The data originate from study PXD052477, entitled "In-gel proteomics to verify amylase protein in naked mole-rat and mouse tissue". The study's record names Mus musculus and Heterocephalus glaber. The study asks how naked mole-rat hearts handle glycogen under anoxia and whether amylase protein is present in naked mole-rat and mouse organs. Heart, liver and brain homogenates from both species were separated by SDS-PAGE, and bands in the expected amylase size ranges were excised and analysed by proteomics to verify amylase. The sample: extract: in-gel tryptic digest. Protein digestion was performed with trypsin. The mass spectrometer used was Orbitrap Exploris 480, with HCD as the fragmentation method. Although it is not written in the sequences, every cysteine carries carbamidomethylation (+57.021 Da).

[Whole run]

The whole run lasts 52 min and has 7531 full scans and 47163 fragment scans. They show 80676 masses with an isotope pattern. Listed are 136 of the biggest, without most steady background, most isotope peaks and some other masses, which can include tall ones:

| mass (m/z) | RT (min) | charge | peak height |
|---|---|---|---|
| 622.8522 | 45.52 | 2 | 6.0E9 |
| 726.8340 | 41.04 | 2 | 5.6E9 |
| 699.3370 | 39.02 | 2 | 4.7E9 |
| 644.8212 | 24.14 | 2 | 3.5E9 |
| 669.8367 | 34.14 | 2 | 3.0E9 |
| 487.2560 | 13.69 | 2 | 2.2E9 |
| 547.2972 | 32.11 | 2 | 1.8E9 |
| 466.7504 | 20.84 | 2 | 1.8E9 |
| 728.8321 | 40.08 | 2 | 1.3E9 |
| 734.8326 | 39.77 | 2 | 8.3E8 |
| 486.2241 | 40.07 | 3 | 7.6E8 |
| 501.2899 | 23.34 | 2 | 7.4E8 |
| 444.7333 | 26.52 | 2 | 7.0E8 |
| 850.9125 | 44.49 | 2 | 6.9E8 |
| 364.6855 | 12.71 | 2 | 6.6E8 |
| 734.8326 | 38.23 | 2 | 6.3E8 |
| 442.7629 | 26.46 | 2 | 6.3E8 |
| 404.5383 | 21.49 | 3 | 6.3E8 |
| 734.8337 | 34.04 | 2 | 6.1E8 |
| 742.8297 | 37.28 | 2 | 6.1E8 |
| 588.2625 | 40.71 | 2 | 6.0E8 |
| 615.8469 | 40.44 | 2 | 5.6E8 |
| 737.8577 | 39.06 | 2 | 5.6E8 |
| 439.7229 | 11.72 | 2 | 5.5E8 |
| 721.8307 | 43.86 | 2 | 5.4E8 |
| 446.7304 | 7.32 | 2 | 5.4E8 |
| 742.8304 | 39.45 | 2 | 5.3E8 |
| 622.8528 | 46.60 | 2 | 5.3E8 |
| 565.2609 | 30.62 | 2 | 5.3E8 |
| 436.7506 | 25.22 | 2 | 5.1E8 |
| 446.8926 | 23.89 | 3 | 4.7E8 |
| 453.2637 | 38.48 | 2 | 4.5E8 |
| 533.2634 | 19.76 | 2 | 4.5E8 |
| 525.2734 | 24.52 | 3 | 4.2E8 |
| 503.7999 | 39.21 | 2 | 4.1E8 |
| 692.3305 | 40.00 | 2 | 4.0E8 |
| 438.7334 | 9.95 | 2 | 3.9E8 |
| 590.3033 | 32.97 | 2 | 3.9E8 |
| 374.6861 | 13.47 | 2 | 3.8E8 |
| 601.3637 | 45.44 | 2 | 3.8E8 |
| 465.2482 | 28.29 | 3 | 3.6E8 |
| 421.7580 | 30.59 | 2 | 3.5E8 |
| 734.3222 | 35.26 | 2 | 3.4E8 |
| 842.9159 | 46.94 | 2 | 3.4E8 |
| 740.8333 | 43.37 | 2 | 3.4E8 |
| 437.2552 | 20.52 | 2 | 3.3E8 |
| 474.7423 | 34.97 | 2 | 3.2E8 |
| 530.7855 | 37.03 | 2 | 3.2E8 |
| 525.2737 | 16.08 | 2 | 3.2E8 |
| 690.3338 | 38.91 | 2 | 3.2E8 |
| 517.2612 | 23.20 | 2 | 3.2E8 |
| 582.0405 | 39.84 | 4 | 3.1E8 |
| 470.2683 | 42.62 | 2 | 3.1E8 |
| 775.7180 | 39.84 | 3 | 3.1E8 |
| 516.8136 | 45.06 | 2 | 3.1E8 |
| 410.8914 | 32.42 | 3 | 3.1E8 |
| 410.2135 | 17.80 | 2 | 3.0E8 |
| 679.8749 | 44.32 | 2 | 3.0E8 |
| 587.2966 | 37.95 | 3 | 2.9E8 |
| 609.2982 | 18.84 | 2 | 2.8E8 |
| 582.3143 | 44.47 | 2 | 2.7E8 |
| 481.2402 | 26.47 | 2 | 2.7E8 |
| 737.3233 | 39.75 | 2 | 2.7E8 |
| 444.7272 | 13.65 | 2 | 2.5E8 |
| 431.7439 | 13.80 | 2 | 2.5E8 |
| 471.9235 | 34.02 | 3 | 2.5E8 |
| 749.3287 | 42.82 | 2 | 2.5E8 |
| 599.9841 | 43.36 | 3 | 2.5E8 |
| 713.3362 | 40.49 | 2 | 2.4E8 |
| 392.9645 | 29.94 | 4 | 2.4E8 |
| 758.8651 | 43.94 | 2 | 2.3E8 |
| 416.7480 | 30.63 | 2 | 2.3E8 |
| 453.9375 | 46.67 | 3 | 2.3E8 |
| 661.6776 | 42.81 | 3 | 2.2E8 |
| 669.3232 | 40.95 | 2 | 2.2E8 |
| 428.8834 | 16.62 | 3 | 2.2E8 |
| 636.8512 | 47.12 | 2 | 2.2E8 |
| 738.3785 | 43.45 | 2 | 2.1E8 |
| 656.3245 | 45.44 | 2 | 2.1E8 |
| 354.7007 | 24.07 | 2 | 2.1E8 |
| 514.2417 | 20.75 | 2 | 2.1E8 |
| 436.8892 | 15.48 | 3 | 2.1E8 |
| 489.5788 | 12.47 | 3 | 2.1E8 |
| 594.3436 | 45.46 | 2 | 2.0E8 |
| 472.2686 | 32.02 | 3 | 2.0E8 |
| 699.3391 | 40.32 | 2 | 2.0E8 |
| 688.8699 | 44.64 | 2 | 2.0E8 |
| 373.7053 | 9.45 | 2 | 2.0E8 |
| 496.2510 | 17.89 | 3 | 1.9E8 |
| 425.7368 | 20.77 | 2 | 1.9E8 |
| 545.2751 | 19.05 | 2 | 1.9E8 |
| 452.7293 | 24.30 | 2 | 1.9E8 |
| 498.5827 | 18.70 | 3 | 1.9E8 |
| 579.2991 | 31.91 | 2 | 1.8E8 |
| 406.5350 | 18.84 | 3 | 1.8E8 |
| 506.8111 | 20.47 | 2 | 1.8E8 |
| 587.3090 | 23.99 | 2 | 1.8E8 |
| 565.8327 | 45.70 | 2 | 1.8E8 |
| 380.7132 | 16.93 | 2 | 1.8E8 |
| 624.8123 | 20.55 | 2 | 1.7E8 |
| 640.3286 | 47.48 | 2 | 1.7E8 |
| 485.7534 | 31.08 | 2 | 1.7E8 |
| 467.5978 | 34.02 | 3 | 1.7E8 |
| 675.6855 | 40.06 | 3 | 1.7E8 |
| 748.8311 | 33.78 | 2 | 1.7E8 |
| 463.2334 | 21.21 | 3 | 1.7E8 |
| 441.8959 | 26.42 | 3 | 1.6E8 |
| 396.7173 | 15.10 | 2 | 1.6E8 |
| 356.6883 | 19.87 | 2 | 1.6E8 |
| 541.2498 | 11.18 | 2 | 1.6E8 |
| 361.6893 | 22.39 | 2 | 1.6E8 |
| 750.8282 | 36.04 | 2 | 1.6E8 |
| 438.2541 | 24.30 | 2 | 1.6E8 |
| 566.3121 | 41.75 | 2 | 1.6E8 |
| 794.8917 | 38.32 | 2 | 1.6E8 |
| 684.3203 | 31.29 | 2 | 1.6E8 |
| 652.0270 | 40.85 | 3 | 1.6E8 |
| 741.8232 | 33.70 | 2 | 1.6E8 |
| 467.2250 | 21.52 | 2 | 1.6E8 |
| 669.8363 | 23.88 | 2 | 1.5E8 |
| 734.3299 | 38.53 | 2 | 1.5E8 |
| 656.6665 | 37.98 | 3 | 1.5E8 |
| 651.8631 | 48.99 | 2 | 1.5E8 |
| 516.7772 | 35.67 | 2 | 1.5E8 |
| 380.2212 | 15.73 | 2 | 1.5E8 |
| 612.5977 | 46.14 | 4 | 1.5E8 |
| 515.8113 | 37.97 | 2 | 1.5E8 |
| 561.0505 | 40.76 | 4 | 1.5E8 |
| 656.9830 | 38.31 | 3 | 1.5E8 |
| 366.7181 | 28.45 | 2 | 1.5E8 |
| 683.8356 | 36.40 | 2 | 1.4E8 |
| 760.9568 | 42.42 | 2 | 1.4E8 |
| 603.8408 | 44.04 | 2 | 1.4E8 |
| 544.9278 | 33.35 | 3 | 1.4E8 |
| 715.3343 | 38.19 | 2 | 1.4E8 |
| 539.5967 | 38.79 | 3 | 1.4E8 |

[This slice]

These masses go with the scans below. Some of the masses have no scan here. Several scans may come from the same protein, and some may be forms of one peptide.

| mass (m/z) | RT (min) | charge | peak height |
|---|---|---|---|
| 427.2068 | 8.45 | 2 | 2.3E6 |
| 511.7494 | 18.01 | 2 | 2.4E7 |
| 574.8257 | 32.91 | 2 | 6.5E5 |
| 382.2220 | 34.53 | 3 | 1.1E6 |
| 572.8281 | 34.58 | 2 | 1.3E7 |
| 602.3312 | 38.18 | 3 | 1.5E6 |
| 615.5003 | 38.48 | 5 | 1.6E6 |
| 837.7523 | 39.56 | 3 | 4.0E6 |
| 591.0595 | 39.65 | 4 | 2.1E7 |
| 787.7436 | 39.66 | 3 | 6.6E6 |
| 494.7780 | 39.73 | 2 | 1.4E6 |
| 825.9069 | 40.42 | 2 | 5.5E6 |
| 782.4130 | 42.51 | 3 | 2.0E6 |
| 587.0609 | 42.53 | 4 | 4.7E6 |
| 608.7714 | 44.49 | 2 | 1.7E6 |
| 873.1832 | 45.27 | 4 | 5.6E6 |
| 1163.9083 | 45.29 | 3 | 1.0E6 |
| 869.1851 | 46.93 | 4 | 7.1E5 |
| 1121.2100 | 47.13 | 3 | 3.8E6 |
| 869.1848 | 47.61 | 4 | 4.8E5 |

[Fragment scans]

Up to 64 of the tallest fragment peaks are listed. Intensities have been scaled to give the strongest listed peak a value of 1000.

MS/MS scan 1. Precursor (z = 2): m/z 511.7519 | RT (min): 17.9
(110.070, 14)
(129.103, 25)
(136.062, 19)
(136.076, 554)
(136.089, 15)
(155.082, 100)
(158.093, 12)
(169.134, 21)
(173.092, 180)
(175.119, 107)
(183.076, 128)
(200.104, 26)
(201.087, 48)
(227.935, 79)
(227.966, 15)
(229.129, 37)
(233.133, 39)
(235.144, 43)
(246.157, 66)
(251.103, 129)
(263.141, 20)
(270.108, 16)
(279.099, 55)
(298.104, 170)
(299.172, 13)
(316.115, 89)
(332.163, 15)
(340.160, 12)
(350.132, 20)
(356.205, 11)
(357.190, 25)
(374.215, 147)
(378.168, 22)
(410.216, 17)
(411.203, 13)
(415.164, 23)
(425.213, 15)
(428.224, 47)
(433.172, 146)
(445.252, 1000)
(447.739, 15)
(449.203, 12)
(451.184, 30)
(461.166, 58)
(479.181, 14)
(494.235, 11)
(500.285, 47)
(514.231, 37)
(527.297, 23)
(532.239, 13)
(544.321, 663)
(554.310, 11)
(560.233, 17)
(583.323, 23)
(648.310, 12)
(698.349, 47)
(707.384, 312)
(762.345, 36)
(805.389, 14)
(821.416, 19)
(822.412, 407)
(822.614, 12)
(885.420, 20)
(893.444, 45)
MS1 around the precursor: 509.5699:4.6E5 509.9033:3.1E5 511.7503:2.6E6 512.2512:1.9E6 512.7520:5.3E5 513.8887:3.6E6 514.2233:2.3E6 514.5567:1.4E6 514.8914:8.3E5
Matched peaks:
m/z 136.076: Imm-Y
m/z 158.093: y1-NH3
m/z 173.092: a2
m/z 175.119: y1
m/z 183.076: b2-H2O
m/z 200.104: AQ internal
m/z 201.087: b2
m/z 229.129: y2-NH3
m/z 235.144: YV-CO internal
m/z 246.157: y2
m/z 251.103: DY-CO internal
m/z 263.141: YV internal
m/z 279.099: DY internal
m/z 298.104: b3-H2O
m/z 299.172: VAQ internal
m/z 316.115: b3
m/z 356.205: y3-H2O
m/z 357.190: y3-NH3
m/z 374.215: y3
m/z 378.168: DYV internal
m/z 428.224: y4-NH3
m/z 445.252: y4
m/z 449.203: ADYV internal
m/z 451.184: a4
m/z 461.166: b4-H2O
m/z 479.181: b4
m/z 527.297: y5-NH3
m/z 544.321: y5
m/z 560.233: b5-H2O
m/z 707.384: y6
m/z 805.389: y7-NH3
m/z 822.412: y7
m/z 893.444: y8
Matches:
* EADYVAQAR [near certain]

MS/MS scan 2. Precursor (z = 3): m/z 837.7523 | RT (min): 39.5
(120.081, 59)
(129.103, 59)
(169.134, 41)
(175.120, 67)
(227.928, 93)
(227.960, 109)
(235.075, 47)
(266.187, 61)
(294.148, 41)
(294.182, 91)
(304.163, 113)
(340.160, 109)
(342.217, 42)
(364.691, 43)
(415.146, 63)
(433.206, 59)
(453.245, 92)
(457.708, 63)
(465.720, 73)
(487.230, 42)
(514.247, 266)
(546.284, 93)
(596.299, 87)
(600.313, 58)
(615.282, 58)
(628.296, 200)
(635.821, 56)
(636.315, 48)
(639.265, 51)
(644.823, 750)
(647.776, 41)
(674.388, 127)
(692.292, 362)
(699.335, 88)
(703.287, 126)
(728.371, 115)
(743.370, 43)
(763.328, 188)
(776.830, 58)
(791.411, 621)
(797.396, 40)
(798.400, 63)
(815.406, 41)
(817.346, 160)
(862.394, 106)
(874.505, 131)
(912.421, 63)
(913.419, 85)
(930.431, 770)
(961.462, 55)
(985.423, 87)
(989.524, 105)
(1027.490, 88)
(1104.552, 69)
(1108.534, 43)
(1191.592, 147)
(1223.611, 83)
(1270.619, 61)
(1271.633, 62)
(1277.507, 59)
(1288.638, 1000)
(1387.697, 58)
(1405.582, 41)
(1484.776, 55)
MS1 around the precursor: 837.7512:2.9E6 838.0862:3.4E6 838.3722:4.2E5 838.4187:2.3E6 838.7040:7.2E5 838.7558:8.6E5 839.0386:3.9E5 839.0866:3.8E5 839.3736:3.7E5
Matched peaks:
m/z 120.081: Imm-F
m/z 175.120: y1
m/z 294.182: PPV internal
m/z 304.163: y2
m/z 340.160: PNQ internal
m/z 415.146: PSDD internal
m/z 433.206: y3
m/z 453.245: b4
m/z 487.230: PNQF internal
m/z 546.284: y4
m/z 596.299: y10^2+
m/z 600.313: b5
m/z 635.821: y11-H2O^2+
m/z 636.315: y11-NH3^2+
m/z 644.823: y11^2+
m/z 674.388: y5
m/z 728.371: b6
m/z 791.411: y14^2+
m/z 797.396: b7-H2O
m/z 815.406: b7
m/z 874.505: y7
m/z 912.421: b8-H2O
m/z 913.419: b8-NH3
m/z 930.431: b8
m/z 989.524: y8
m/z 1027.490: b9
m/z 1104.552: y9
m/z 1191.592: y10
m/z 1223.611: b11
m/z 1270.619: y11-H2O
m/z 1271.633: y11-NH3
m/z 1288.638: y11
m/z 1387.697: y12
m/z 1484.776: y13
Matches:
* IPNQFQSDPPVPSDDSIKIEER [very likely]

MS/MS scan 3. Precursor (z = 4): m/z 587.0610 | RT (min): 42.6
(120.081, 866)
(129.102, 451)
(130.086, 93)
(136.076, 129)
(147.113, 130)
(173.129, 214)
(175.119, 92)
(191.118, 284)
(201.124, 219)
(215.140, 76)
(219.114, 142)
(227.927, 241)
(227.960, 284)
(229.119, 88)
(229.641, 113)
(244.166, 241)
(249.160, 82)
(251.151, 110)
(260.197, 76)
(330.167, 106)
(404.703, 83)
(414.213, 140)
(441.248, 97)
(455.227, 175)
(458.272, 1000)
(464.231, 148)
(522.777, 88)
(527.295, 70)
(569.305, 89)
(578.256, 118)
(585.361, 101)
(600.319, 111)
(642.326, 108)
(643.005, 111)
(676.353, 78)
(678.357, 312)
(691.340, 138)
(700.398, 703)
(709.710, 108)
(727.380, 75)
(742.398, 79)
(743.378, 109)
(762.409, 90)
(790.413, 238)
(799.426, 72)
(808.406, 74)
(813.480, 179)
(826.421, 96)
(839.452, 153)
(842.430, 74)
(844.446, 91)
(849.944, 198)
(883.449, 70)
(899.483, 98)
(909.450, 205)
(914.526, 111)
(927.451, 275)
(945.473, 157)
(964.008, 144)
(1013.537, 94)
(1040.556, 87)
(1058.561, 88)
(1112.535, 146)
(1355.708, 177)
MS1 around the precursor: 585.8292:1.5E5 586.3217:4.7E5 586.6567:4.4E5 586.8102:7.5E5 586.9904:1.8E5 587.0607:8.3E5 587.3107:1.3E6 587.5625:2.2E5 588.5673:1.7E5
Matched peaks:
m/z 120.081: Imm-F
m/z 129.102: y1-H2O
m/z 130.086: y1-NH3
m/z 147.113: y1
m/z 191.118: a2
m/z 219.114: b2
m/z 244.166: y2
m/z 330.167: TVE internal
m/z 441.248: TNKP internal
m/z 522.777: y9^2+
m/z 643.005: y17^3+
m/z 678.357: y12^2+
m/z 709.710: y19^3+
m/z 742.398: y13^2+
m/z 790.413: y14-H2O^2+
m/z 799.426: y14^2+
m/z 849.944: y15^2+
m/z 899.483: y16^2+
m/z 964.008: y17^2+
m/z 1013.537: y18^2+
m/z 1355.708: y12
Matches:
* FATVEVTNKPVDEALREAMPK [near certain]

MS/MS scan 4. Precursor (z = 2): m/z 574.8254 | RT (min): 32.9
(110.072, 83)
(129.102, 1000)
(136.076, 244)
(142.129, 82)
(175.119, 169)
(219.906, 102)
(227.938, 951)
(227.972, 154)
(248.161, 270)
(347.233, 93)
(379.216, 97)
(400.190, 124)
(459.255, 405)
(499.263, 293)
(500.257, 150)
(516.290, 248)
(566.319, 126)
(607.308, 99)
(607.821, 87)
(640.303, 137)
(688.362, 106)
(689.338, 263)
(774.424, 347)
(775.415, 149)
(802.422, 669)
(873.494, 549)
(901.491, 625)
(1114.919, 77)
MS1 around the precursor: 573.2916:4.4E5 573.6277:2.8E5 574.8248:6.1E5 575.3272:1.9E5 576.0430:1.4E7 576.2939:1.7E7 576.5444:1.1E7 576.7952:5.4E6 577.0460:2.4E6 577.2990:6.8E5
Matched peaks:
m/z 248.161: y2
m/z 347.233: y3
m/z 499.263: b4
m/z 689.338: b5
m/z 774.424: a6
m/z 802.422: b6
m/z 873.494: a7
m/z 901.491: b7
Matches:
* RNEVW(kyn)LVKT [very likely]

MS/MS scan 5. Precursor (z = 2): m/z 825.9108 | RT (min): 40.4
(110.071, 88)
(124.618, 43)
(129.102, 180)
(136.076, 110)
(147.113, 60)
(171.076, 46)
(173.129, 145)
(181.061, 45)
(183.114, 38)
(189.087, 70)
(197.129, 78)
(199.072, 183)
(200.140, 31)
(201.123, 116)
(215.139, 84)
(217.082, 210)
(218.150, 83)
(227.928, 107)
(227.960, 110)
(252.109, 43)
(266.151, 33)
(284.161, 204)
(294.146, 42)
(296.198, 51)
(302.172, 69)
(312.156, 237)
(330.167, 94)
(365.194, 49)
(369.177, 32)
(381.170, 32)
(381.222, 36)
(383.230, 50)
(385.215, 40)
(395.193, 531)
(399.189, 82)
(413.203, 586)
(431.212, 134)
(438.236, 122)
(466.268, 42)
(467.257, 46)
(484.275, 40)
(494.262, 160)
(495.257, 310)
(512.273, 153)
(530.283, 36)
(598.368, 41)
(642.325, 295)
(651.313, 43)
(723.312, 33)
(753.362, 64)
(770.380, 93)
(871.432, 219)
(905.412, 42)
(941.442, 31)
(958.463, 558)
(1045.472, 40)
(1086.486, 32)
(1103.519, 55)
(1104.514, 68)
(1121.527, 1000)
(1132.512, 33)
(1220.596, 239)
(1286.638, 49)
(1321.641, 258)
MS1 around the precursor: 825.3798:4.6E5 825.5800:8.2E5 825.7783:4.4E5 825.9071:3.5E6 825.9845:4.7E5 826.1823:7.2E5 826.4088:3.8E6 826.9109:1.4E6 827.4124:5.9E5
Matched peaks:
m/z 129.102: y1-H2O
m/z 136.076: Imm-Y
m/z 147.113: y1
m/z 189.087: a2
m/z 197.129: IT-H2O internal
m/z 199.072: b2-H2O
m/z 200.140: y2-H2O
m/z 201.123: y2-NH3
m/z 215.139: IT internal
m/z 217.082: b2
m/z 218.150: y2
m/z 302.172: a3
m/z 312.156: b3-H2O
m/z 330.167: b3
m/z 413.203: b4-H2O
m/z 431.212: b4
m/z 438.236: y4
m/z 495.257: y5
m/z 512.273: b5-H2O
m/z 530.283: b5
m/z 642.325: y6
m/z 753.362: y7-NH3
m/z 770.380: y7
m/z 871.432: y8
m/z 941.442: y9-NH3
m/z 958.463: y9
m/z 1103.519: y10-H2O
m/z 1104.514: y10-H2O iso1
m/z 1121.527: y10
m/z 1220.596: y11
m/z 1321.641: y12
Matches:
* ESITVYSTQFGGYAK [very likely]

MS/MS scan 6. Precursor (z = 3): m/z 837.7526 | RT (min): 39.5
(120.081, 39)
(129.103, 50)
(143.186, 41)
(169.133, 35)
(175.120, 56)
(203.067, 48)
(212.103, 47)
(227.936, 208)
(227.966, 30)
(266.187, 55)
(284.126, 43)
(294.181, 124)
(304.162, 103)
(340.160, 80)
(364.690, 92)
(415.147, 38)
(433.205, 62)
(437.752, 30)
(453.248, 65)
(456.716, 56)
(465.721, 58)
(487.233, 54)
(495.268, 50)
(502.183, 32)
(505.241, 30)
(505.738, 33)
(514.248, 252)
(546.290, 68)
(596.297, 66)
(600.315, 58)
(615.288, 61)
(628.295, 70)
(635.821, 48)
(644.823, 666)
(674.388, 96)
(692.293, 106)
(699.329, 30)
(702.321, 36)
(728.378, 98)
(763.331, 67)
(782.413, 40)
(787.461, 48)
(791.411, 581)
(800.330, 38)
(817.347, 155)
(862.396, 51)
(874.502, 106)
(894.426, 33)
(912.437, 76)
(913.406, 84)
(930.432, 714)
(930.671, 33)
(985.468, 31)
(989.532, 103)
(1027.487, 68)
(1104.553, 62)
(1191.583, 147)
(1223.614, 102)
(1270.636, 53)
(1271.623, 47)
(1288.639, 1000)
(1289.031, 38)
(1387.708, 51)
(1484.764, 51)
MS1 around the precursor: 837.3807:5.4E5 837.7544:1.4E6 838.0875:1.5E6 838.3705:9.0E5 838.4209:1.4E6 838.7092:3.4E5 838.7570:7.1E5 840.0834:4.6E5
The same precursor as scan 2 and at about the same time. Shared peaks include that scan's y9, y10, y10^2+, y11, y11^2+, y12, y13 and y14^2+.
Matched peaks:
m/z 120.081: Imm-F
m/z 175.120: y1
m/z 203.067: SD internal
m/z 212.103: PN internal
m/z 294.181: PPV internal
m/z 304.162: y2
m/z 340.160: PNQ internal
m/z 415.147: PSDD internal
m/z 433.205: y3
m/z 437.752: y7^2+
m/z 453.248: b4
m/z 487.233: PNQF internal
m/z 495.268: y8^2+
m/z 546.290: y4
m/z 596.297: y10^2+
m/z 600.315: b5
m/z 615.288: PNQFQ internal
m/z 635.821: y11-H2O^2+
m/z 644.823: y11^2+
m/z 674.388: y5
m/z 702.321: PNQFQS internal
m/z 728.378: b6
m/z 782.413: y14-H2O^2+
m/z 787.461: y6
m/z 791.411: y14^2+
m/z 874.502: y7
m/z 913.406: b8-NH3
m/z 930.432: b8
m/z 989.532: y8
m/z 1027.487: b9
m/z 1104.553: y9
m/z 1191.583: y10
m/z 1223.614: b11
m/z 1270.636: y11-H2O
m/z 1271.623: y11-NH3
m/z 1288.639: y11
m/z 1387.708: y12
m/z 1484.764: y13
Matches:
* IPNQFQSDPPVPSDDSIKIEER [near certain]

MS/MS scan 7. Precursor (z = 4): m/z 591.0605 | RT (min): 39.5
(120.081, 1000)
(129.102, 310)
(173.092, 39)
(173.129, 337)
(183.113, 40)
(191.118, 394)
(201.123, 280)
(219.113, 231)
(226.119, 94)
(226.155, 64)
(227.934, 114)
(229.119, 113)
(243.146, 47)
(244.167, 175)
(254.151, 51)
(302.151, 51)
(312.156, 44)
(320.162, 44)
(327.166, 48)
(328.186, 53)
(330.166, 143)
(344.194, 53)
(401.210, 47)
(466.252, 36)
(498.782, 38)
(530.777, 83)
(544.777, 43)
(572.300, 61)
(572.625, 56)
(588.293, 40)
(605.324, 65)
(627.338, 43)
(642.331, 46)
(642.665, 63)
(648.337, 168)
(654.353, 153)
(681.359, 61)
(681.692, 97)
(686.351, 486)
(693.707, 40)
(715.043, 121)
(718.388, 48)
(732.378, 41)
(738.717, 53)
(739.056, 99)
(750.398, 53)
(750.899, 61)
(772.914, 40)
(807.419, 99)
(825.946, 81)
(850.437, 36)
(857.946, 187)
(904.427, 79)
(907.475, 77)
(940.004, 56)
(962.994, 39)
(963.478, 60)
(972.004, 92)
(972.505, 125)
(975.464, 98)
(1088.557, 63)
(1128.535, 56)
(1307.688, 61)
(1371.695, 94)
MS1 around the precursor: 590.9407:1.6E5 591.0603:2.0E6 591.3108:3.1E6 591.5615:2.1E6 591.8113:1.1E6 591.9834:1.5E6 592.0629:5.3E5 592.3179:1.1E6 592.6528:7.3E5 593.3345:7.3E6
Against scan 3, the neutral mass is about 16.00 Da heavier. Shared peaks include scan 3's b2 and y2. Shifted by that mass, divided by the ion's charge: scan 3's y9^2+ to 530.777, y12 to 1371.695, y12^2+ to 686.351, y13^2+ to 750.398, y14^2+ to 807.419.
Matched peaks:
m/z 120.081: Imm-F
m/z 129.102: y1-H2O
m/z 173.092: AT internal
m/z 173.129: TV-CO internal
m/z 183.113: TV-H2O internal
m/z 191.118: a2
m/z 201.123: TV internal
m/z 219.113: b2
m/z 226.155: y2-H2O
m/z 229.119: VE internal
m/z 243.146: NK internal
m/z 244.167: y2
m/z 302.151: b3-H2O
m/z 312.156: PVD internal
m/z 320.162: b3
m/z 328.186: VEV internal
m/z 330.166: TVE internal
m/z 344.194: TNK internal
m/z 466.252: y8^2+
m/z 498.782: y9-CH4SO^2+
m/z 530.777: y9^2+
m/z 572.300: y15^3+
m/z 588.293: y10^2+
m/z 605.324: y16^3+
m/z 642.331: b12-H2O^2+
m/z 648.337: y17^3+
m/z 654.353: y12-CH4SO^2+
m/z 681.359: y18^3+
m/z 681.692: y18^3+ iso1
m/z 686.351: y12^2+
m/z 715.043: y19^3+
m/z 738.717: y20^3+
m/z 739.056: y20^3+ iso1
m/z 750.398: y13^2+
m/z 750.899: y13^2+ iso1
m/z 807.419: y14^2+
m/z 825.946: y15-CH4SO^2+
m/z 857.946: y15^2+
m/z 907.475: y16^2+
m/z 940.004: y17-CH4SO^2+
m/z 962.994: y17-H2O^2+
m/z 963.478: y17-NH3^2+
m/z 972.004: y17^2+
m/z 972.505: b9-H2O
m/z 1371.695: y12
Matches:
* FATVEVTNKPVDEALREAM(ox)PK [near certain]
Probably mixed in: MKVVEVLAGDGHLYSR (3+), giving y6 732.378, y8 904.427, y9 975.464, y10 1088.557

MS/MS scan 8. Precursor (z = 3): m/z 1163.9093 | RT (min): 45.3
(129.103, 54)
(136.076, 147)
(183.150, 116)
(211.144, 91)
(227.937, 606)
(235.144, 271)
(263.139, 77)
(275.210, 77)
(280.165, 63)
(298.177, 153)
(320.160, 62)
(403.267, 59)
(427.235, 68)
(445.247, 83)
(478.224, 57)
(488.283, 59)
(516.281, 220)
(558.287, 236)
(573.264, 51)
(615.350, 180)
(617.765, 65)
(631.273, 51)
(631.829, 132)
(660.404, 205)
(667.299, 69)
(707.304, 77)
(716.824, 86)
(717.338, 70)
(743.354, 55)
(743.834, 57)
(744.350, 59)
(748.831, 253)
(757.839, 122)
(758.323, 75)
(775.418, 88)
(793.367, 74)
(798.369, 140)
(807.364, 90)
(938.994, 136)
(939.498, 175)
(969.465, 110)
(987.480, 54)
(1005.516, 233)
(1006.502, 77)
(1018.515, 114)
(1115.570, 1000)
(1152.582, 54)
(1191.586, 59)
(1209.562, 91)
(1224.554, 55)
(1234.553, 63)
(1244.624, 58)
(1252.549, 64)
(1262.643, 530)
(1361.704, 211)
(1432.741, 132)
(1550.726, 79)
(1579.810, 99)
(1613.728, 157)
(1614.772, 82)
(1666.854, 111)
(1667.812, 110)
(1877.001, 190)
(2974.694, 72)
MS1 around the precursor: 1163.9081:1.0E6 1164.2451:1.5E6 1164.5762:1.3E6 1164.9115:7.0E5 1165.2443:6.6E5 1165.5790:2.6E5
Matched peaks:
m/z 129.103: y1-H2O
m/z 136.076: Imm-Y
m/z 183.150: PI-CO internal
m/z 211.144: PI internal
m/z 235.144: a2
m/z 263.139: b2
m/z 275.210: y2
m/z 280.165: TVP-H2O internal
m/z 298.177: TVP internal
m/z 320.160: b3
m/z 403.267: y3
m/z 445.247: PISF internal
m/z 478.224: b5
m/z 516.281: PISFA internal
m/z 558.287: y10^2+
m/z 615.350: PISFAV internal
m/z 631.829: y11^2+
m/z 660.404: y6
m/z 707.304: b7
m/z 748.831: b15-H2O^2+
m/z 757.839: b15^2+
m/z 775.418: y7
m/z 798.369: b16-H2O^2+
m/z 807.364: b16^2+
m/z 938.994: y17^2+
m/z 939.498: y17^2+ iso1
m/z 987.480: b10-H2O
m/z 1005.516: b10
m/z 1018.515: y9
m/z 1115.570: y10
m/z 1209.562: b12
m/z 1244.624: y11-H2O
m/z 1262.643: y11
m/z 1361.704: y12
m/z 1432.741: y13
m/z 1579.810: y14
m/z 1613.728: b16
m/z 1666.854: y15
m/z 1877.001: y17
Matches:
* YVGGTNDKGIGM(ox)GM(ox)TVPISFAVFPNEDGSLQKK [near certain]

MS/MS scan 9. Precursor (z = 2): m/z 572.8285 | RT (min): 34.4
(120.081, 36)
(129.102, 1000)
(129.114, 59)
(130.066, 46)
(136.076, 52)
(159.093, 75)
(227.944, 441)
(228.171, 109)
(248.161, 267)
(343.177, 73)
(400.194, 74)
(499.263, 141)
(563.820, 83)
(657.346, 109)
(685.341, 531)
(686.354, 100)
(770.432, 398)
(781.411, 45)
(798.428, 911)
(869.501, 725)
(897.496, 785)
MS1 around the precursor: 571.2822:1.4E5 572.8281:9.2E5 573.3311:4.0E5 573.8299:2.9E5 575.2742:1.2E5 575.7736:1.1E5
Compared with scan 4, the neutral mass is about 3.99 Da lighter. Recurring here: that scan's b4 and y2. Shifted by that mass: scan 4's b5 to 685.341, b6 to 798.428, b7 to 897.496.
Matched peaks:
m/z 129.114: a1
m/z 159.093: Imm-W
m/z 228.171: VK internal
m/z 248.161: y2
m/z 343.177: b5^2+
m/z 400.194: b3
m/z 499.263: b4
m/z 563.820: precursor-H2O^2+
m/z 657.346: a5
m/z 685.341: b5
m/z 770.432: a6
m/z 798.428: b6
m/z 869.501: a7
m/z 897.496: b7
Matches:
* RNEVWLVKT [near certain]

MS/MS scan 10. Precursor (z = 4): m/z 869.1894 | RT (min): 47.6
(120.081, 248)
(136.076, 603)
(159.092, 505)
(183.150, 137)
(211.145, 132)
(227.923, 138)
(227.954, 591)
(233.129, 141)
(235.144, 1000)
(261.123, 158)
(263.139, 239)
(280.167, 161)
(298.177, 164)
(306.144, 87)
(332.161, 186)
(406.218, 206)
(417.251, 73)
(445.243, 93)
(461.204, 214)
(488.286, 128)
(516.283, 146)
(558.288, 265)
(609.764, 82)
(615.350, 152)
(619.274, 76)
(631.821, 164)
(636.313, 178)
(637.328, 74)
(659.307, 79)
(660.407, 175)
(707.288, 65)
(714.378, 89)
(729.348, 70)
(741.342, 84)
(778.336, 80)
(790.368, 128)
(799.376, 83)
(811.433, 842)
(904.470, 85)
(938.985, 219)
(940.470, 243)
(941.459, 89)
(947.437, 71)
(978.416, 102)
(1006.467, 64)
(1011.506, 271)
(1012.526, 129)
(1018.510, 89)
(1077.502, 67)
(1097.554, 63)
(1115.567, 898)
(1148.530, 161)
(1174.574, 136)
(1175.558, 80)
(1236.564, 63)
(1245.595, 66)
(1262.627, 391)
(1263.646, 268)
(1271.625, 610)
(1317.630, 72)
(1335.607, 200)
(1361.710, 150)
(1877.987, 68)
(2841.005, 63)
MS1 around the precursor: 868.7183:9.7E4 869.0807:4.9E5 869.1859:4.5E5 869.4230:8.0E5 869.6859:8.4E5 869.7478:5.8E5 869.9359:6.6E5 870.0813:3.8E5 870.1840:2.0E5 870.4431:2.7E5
Compared with scan 8, this peptide measures about 15.98 Da lighter. Shared peaks include scan 8's y6, y9, y10, y10^2+, y11, y11^2+, y12 and y17^2+. Shifted by that mass, divided by the ion's charge: that scan's b16^2+ to 799.376.
Matched peaks:
m/z 120.081: Imm-F
m/z 136.076: Imm-Y
m/z 235.144: a2
m/z 263.139: b2
m/z 280.167: TVP-H2O internal
m/z 298.177: TVP internal
m/z 306.144: SFA internal
m/z 445.243: PISF internal
m/z 516.283: PISFA internal
m/z 558.288: y10^2+
m/z 615.350: PISFAV internal
m/z 631.821: y11^2+
m/z 660.407: y6
m/z 707.288: b7
m/z 790.368: b16-H2O^2+
m/z 799.376: b16^2+
m/z 904.470: y8
m/z 938.985: y17^2+
m/z 1018.510: y9
m/z 1097.554: y10-H2O
m/z 1115.567: y10
m/z 1175.558: b12-H2O
m/z 1245.595: y11-NH3
m/z 1262.627: y11
m/z 1361.710: y12
Matches:
* YVGGTNDKGIGMGM(ox)TVPISFAVFPNEDGSLQKK [toss-up]
* YVGGTNDKGIGM(ox)GMTVPISFAVFPNEDGSLQKK [long shot]

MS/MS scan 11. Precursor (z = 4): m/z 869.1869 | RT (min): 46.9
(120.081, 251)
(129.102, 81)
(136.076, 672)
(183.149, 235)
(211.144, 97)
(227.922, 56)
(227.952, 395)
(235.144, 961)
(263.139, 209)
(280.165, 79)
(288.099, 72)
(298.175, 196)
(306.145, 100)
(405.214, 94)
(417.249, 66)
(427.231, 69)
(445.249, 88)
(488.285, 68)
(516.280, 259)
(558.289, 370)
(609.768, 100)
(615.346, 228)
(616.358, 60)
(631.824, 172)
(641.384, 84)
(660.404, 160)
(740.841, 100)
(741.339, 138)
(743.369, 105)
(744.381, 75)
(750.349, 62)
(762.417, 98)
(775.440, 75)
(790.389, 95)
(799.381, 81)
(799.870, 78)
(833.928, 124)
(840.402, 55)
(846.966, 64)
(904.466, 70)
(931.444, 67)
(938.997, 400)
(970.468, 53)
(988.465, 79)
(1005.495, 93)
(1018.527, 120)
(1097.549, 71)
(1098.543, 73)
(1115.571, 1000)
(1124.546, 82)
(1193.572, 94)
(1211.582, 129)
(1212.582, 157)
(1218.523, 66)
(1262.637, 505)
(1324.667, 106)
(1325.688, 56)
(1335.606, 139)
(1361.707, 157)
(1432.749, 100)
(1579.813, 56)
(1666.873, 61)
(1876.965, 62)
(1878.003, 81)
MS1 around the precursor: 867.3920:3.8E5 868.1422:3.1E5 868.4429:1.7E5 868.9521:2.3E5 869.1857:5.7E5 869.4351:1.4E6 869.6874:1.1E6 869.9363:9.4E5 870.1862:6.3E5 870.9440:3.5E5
Against scan 8, the neutral mass is about 15.99 Da lighter. The peaks in common include that scan's y10^2+, y11, y11^2+, y12, y13, y14, y17 and y17^2+. Shifted by that mass, divided by the ion's charge: that scan's b12 to 1193.572, b16^2+ to 799.381.
Matched peaks:
m/z 120.081: Imm-F
m/z 129.102: y1-H2O
m/z 136.076: Imm-Y
m/z 183.149: PI-CO internal
m/z 211.144: PI internal
m/z 235.144: a2
m/z 263.139: b2
m/z 280.165: TVP-H2O internal
m/z 298.175: TVP internal
m/z 306.145: SFA internal
m/z 405.214: SFAV internal
m/z 445.249: PISF internal
m/z 516.280: PISFA internal
m/z 558.289: y10^2+
m/z 631.824: y11^2+
m/z 660.404: y6
m/z 740.841: b15-H2O^2+
m/z 741.339: b15-H2O^2+ iso1
m/z 775.440: y7
m/z 799.381: b16^2+
m/z 833.928: y15^2+
m/z 904.466: y8
m/z 938.997: y17^2+
m/z 988.465: b10-NH3
m/z 1005.495: b10
m/z 1018.527: y9
m/z 1097.549: y10-H2O
m/z 1098.543: y10-NH3
m/z 1115.571: y10
m/z 1193.572: b12
m/z 1262.637: y11
m/z 1361.707: y12
m/z 1432.749: y13
m/z 1579.813: y14
m/z 1876.965: y17
Matches:
* YVGGTNDKGIGMGM(ox)TVPISFAVFPNEDGSLQKK [likely]
* YVGGTNDKGIGM(ox)GMTVPISFAVFPNEDGSLQKK [long shot]

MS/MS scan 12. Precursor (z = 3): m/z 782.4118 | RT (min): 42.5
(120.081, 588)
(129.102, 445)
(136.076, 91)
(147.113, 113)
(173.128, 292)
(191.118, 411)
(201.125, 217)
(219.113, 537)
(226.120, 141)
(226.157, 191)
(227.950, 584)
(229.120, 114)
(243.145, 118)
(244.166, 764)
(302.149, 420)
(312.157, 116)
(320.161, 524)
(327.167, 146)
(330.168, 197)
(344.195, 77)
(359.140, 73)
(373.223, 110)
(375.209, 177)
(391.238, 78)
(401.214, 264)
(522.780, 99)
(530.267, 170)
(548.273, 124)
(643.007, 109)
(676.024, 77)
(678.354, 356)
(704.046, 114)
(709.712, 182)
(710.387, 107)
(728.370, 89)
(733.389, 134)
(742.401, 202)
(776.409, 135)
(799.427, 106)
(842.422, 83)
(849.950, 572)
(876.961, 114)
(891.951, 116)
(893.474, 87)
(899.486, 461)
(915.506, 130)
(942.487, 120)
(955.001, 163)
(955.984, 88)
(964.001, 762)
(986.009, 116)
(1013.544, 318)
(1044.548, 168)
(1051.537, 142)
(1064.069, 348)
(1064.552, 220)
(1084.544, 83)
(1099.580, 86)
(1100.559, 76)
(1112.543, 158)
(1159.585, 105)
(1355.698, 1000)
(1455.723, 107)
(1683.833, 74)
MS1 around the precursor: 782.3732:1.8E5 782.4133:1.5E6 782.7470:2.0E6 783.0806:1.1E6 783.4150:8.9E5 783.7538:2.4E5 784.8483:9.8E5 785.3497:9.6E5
Same neutral mass as scan 3, at another charge and at about the same time. The peaks in common include scan 3's y12^2+, y13^2+, y14^2+, y15^2+, y16^2+, y17^2+, y18^2+ and y19^3+.
Matched peaks:
m/z 120.081: Imm-F
m/z 129.102: y1-H2O
m/z 147.113: y1
m/z 173.128: TV-CO internal
m/z 191.118: a2
m/z 201.125: TV internal
m/z 219.113: b2
m/z 226.157: y2-H2O
m/z 229.120: VE internal
m/z 243.145: NK internal
m/z 244.166: y2
m/z 302.149: b3-H2O
m/z 312.157: PVD internal
m/z 320.161: b3
m/z 330.168: TVE internal
m/z 344.195: TNK internal
m/z 375.209: y3
m/z 401.214: b4-H2O
m/z 522.780: y9^2+
m/z 530.267: b5-H2O
m/z 548.273: b5
m/z 676.024: y18^3+
m/z 678.354: y12^2+
m/z 709.712: y19^3+
m/z 733.389: y13-H2O^2+
m/z 742.401: y13^2+
m/z 776.409: precursor-H2O^3+
m/z 799.427: y14^2+
m/z 849.950: y15^2+
m/z 876.961: b16-H2O^2+
m/z 899.486: y16^2+
m/z 915.506: y8
m/z 955.001: y17-H2O^2+
m/z 964.001: y17^2+
m/z 986.009: b18^2+
m/z 1013.544: y18^2+
m/z 1044.548: y9
m/z 1051.537: b19^2+
m/z 1064.069: y19^2+
m/z 1099.580: y20^2+
m/z 1159.585: y10
m/z 1355.698: y12
Matches:
* FATVEVTNKPVDEALREAMPK [near certain]

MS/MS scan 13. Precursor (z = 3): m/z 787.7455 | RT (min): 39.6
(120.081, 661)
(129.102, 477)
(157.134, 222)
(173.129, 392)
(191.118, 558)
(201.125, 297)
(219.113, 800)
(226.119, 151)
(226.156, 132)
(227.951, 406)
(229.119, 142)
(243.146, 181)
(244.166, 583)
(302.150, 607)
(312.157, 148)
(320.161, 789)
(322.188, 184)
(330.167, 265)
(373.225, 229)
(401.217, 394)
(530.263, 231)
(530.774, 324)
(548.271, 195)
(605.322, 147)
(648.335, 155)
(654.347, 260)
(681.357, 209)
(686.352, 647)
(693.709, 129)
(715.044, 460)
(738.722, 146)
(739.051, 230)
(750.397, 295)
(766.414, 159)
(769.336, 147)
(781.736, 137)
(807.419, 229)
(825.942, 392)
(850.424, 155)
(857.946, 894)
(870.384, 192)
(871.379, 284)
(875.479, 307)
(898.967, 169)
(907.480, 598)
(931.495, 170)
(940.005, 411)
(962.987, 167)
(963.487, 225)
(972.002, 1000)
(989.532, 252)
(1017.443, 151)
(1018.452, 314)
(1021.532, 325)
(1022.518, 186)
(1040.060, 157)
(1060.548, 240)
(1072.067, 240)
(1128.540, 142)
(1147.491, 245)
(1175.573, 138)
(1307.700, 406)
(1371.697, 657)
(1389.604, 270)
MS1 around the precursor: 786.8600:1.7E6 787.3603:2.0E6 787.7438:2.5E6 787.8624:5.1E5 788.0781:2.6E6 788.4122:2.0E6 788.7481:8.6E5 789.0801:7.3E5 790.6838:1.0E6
The same neutral mass as scan 7, in a different charge state and at about the same time. Shared peaks include that scan's y13^2+, y14^2+, y15^2+, y16^2+, y17^2+, y18^3+, y19^3+ and y20^3+.
Matched peaks:
m/z 120.081: Imm-F
m/z 129.102: y1-H2O
m/z 173.129: TV-CO internal
m/z 191.118: a2
m/z 201.125: TV internal
m/z 219.113: b2
m/z 226.156: y2-H2O
m/z 229.119: VE internal
m/z 243.146: NK internal
m/z 244.166: y2
m/z 302.150: b3-H2O
m/z 312.157: PVD internal
m/z 320.161: b3
m/z 330.167: TVE internal
m/z 401.217: b4-H2O
m/z 530.263: b5-H2O
m/z 530.774: y9^2+
m/z 548.271: b5
m/z 681.357: y18^3+
m/z 686.352: y12^2+
m/z 715.044: y19^3+
m/z 738.722: y20^3+
m/z 739.051: y20^3+ iso1
m/z 750.397: y13^2+
m/z 766.414: precursor-CH4SO^3+
m/z 781.736: precursor-H2O^3+
m/z 807.419: y14^2+
m/z 825.942: y15-CH4SO^2+
m/z 857.946: y15^2+
m/z 875.479: y16-CH4SO^2+
m/z 898.967: y16-NH3^2+
m/z 907.480: y16^2+
m/z 940.005: y17-CH4SO^2+
m/z 962.987: y17-H2O^2+
m/z 963.487: y17-NH3^2+
m/z 972.002: y17^2+
m/z 989.532: y18-CH4SO^2+
m/z 1021.532: y18^2+
m/z 1040.060: y19-CH4SO^2+
m/z 1060.548: y9
m/z 1072.067: y19^2+
m/z 1175.573: y10
m/z 1307.700: y12-CH4SO
m/z 1371.697: y12
Matches:
* FATVEVTNKPVDEALREAM(ox)PK [near certain]

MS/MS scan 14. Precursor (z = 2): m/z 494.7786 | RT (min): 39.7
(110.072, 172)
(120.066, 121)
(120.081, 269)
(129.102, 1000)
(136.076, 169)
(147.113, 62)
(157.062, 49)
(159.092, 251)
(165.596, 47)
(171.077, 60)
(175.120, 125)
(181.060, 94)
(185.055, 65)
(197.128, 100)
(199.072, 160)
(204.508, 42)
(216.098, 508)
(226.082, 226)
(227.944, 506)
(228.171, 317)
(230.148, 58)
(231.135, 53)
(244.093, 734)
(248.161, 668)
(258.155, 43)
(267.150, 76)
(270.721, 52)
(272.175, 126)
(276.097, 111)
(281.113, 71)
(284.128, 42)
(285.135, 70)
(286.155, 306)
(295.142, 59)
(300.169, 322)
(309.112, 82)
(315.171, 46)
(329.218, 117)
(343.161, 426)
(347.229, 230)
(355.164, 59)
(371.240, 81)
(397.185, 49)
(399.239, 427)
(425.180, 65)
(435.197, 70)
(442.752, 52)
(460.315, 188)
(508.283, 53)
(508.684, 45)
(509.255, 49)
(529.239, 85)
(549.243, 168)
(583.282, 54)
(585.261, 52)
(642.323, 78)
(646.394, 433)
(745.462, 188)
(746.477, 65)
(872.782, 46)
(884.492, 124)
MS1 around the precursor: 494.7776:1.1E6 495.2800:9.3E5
Relative to scan 9, this peptide measures about 156.10 Da lighter. Shared peaks include scan 9's y2. Moved by the same mass: that scan's b3 to 244.093 (b2 here), b4 to 343.161 (b3 here), b5 to 529.239 (b4 here), b6 to 642.323 (b5 here).
Matched peaks:
m/z 120.066: y1
m/z 159.092: Imm-W
m/z 216.098: a2
m/z 226.082: b2-H2O
m/z 228.171: VK internal
m/z 230.148: y2-H2O
m/z 231.135: y2-NH3
m/z 244.093: b2
m/z 248.161: y2
m/z 272.175: WL-CO internal
m/z 286.155: VW internal
m/z 300.169: WL internal
m/z 329.218: y3-H2O
m/z 343.161: b3
m/z 347.229: y3
m/z 399.239: VWL internal
m/z 460.315: y4
m/z 529.239: b4
m/z 642.323: b5
m/z 646.394: y5
m/z 745.462: y6
Matches:
* NEVWLVKT [near certain]

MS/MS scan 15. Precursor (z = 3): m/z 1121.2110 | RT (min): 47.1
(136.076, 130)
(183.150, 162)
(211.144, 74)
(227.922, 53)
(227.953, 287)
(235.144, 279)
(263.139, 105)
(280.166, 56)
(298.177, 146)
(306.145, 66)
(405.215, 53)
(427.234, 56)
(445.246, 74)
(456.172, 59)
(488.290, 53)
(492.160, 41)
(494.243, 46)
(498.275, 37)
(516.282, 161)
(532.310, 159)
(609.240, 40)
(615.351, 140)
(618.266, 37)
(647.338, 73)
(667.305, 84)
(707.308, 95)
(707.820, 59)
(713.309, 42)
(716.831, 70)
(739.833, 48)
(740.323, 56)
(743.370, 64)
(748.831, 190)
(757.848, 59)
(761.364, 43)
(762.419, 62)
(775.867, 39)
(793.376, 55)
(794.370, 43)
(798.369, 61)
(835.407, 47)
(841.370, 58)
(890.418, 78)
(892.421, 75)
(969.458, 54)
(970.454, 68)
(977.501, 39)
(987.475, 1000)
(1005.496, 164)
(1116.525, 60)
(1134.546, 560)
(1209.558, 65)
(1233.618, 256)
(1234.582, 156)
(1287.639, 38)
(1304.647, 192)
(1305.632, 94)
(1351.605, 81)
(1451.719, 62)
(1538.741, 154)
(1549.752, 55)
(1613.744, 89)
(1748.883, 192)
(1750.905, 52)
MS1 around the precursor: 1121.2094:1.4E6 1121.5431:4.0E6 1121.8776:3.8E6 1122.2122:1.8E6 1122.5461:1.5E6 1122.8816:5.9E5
Compared with scan 8, this peptide measures about 128.09 Da lighter. The peaks in common include that scan's b2, b7, b10, b12, b15^2+ and b16. Shifted by that mass, divided by the ion's charge: that scan's y6 to 532.310 (y5 here), y7 to 647.338 (y6 here), y9 to 890.418 (y8 here), y10 to 987.475 (y9 here), y10^2+ to 494.243 (y9^2+ here).
Matched peaks:
m/z 136.076: Imm-Y
m/z 183.150: PI-CO internal
m/z 211.144: PI internal
m/z 235.144: a2
m/z 263.139: b2
m/z 280.166: TVP-H2O internal
m/z 298.177: TVP internal
m/z 306.145: SFA internal
m/z 405.215: SFAV internal
m/z 445.246: PISF internal
m/z 456.172: PNED internal
m/z 494.243: y9^2+
m/z 516.282: PISFA internal
m/z 532.310: y5
m/z 615.351: PISFAV internal
m/z 647.338: y6
m/z 707.308: b7
m/z 748.831: b15-H2O^2+
m/z 757.848: b15^2+
m/z 761.364: y14-NH3^2+
m/z 798.369: b16-H2O^2+
m/z 835.407: b8
m/z 890.418: y8
m/z 892.421: b9
m/z 969.458: y9-H2O
m/z 970.454: y9-NH3
m/z 977.501: a10
m/z 987.475: y9
m/z 1005.496: b10
m/z 1116.525: y10-H2O
m/z 1134.546: y10
m/z 1209.558: b12
m/z 1233.618: y11
m/z 1287.639: y12-NH3
m/z 1304.647: y12
m/z 1451.719: y13
m/z 1538.741: y14
m/z 1613.744: b16
m/z 1748.883: y16
Matches:
* YVGGTNDKGIGM(ox)GM(ox)TVPISFAVFPNEDGSLQK [near certain]

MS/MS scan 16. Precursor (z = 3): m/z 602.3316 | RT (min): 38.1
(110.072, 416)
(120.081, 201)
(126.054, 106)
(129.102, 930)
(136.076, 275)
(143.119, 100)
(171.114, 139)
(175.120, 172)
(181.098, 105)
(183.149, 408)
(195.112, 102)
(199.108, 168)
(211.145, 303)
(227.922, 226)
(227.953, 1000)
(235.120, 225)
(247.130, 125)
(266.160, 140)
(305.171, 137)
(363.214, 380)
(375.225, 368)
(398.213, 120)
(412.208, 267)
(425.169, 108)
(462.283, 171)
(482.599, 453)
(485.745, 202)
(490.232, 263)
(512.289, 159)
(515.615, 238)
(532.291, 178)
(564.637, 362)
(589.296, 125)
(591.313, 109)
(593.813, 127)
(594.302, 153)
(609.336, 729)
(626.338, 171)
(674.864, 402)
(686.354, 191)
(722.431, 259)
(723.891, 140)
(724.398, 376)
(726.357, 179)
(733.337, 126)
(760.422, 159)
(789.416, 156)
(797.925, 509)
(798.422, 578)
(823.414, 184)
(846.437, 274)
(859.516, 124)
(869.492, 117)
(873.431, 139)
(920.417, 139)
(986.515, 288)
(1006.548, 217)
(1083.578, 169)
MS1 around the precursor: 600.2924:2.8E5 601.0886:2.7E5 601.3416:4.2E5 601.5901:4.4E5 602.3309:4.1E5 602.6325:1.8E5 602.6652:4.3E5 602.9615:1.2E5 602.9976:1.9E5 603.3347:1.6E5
Matched peaks:
m/z 110.072: Imm-H
m/z 120.081: Imm-F
m/z 136.076: Imm-Y
m/z 183.149: a2
m/z 211.145: b2
m/z 247.130: y2
m/z 305.171: y5^2+
m/z 363.214: PHK internal
m/z 375.225: y3
m/z 462.283: PHKV internal
m/z 490.232: PTYQ internal
m/z 512.289: y4
m/z 564.637: y14^3+
m/z 589.296: PTYQV internal
m/z 609.336: y5
m/z 686.354: PPTYQV internal
m/z 722.431: y6
m/z 726.357: PTYQVH internal
m/z 789.416: y13-NH3^2+
m/z 797.925: y13^2+
m/z 798.422: y13^2+ iso1
m/z 846.437: y14^2+
m/z 869.492: y7
m/z 1006.548: y8
m/z 1083.578: b9
Matches:
* IPPTYQVHFLPHKVE [near certain]

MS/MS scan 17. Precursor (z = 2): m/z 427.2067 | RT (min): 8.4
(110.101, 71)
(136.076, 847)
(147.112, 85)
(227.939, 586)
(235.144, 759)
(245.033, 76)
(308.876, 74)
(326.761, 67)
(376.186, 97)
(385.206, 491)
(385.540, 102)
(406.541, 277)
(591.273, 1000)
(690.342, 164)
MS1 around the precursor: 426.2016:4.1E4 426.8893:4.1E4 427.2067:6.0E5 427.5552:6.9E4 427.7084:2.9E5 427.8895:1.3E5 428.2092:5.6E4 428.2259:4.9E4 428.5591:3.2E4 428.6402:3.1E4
Matched peaks:
m/z 136.076: Imm-Y
m/z 147.112: y1
m/z 235.144: a2
m/z 376.186: y3
m/z 591.273: y6
m/z 690.342: y7
Matches:
* YVGGTNDK [near certain]

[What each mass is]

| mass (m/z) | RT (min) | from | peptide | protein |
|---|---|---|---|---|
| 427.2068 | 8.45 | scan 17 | YVGGTNDK | Hebp1 |
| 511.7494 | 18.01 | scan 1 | EADYVAQAR | Hebp1 |
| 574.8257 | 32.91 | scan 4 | RNEVW(kyn)LVKT | Hebp1 |
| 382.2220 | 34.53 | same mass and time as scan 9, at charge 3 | RNEVWLVKT | Hebp1 |
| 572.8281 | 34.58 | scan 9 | RNEVWLVKT | Hebp1 |
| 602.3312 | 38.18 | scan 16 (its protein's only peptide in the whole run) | IPPTYQVHFLPHKVE | Cytochrome P450 2B6 (G5B6A4) (rests on one peptide) |
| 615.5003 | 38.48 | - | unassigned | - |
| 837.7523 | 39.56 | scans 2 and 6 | IPNQFQSDPPVPSDDSIKIEER | Hebp1 |
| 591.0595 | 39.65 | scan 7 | FATVEVTNKPVDEALREAM(ox)PK | Hebp1 |
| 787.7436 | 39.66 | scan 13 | FATVEVTNKPVDEALREAM(ox)PK | Hebp1 |
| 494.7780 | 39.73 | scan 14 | NEVWLVKT | Hebp1 |
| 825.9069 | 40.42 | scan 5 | ESITVYSTQFGGYAK | Hebp1 |
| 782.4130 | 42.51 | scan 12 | FATVEVTNKPVDEALREAMPK | Hebp1 |
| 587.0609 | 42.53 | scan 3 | FATVEVTNKPVDEALREAMPK | Hebp1 |
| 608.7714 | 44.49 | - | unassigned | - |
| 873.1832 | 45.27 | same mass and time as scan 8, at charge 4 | YVGGTNDKGIGM(ox)GM(ox)TVPISFAVFPNEDGSLQKK | Hebp1 |
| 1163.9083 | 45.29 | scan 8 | YVGGTNDKGIGM(ox)GM(ox)TVPISFAVFPNEDGSLQKK | Hebp1 |
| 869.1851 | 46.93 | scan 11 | YVGGTNDKGIGMGM(ox)TVPISFAVFPNEDGSLQKK (site uncertain) | Hebp1 |
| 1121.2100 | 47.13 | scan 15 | YVGGTNDKGIGM(ox)GM(ox)TVPISFAVFPNEDGSLQK | Hebp1 |
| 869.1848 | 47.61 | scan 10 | YVGGTNDKGIGMGM(ox)TVPISFAVFPNEDGSLQKK (site uncertain) | Hebp1 |

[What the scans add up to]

- Scans 1, 2, 3, 4, 5, 6, 7, 8, 9, 10, 11, 12, 13, 14, 15 and 17: 9 peptides of Heme-binding protein 1 (Hebp1, G5BYF2, Heterocephalus glaber). These scans cover residues 41-61, 65-97, 104-149 and 181-189 of its 189 residues.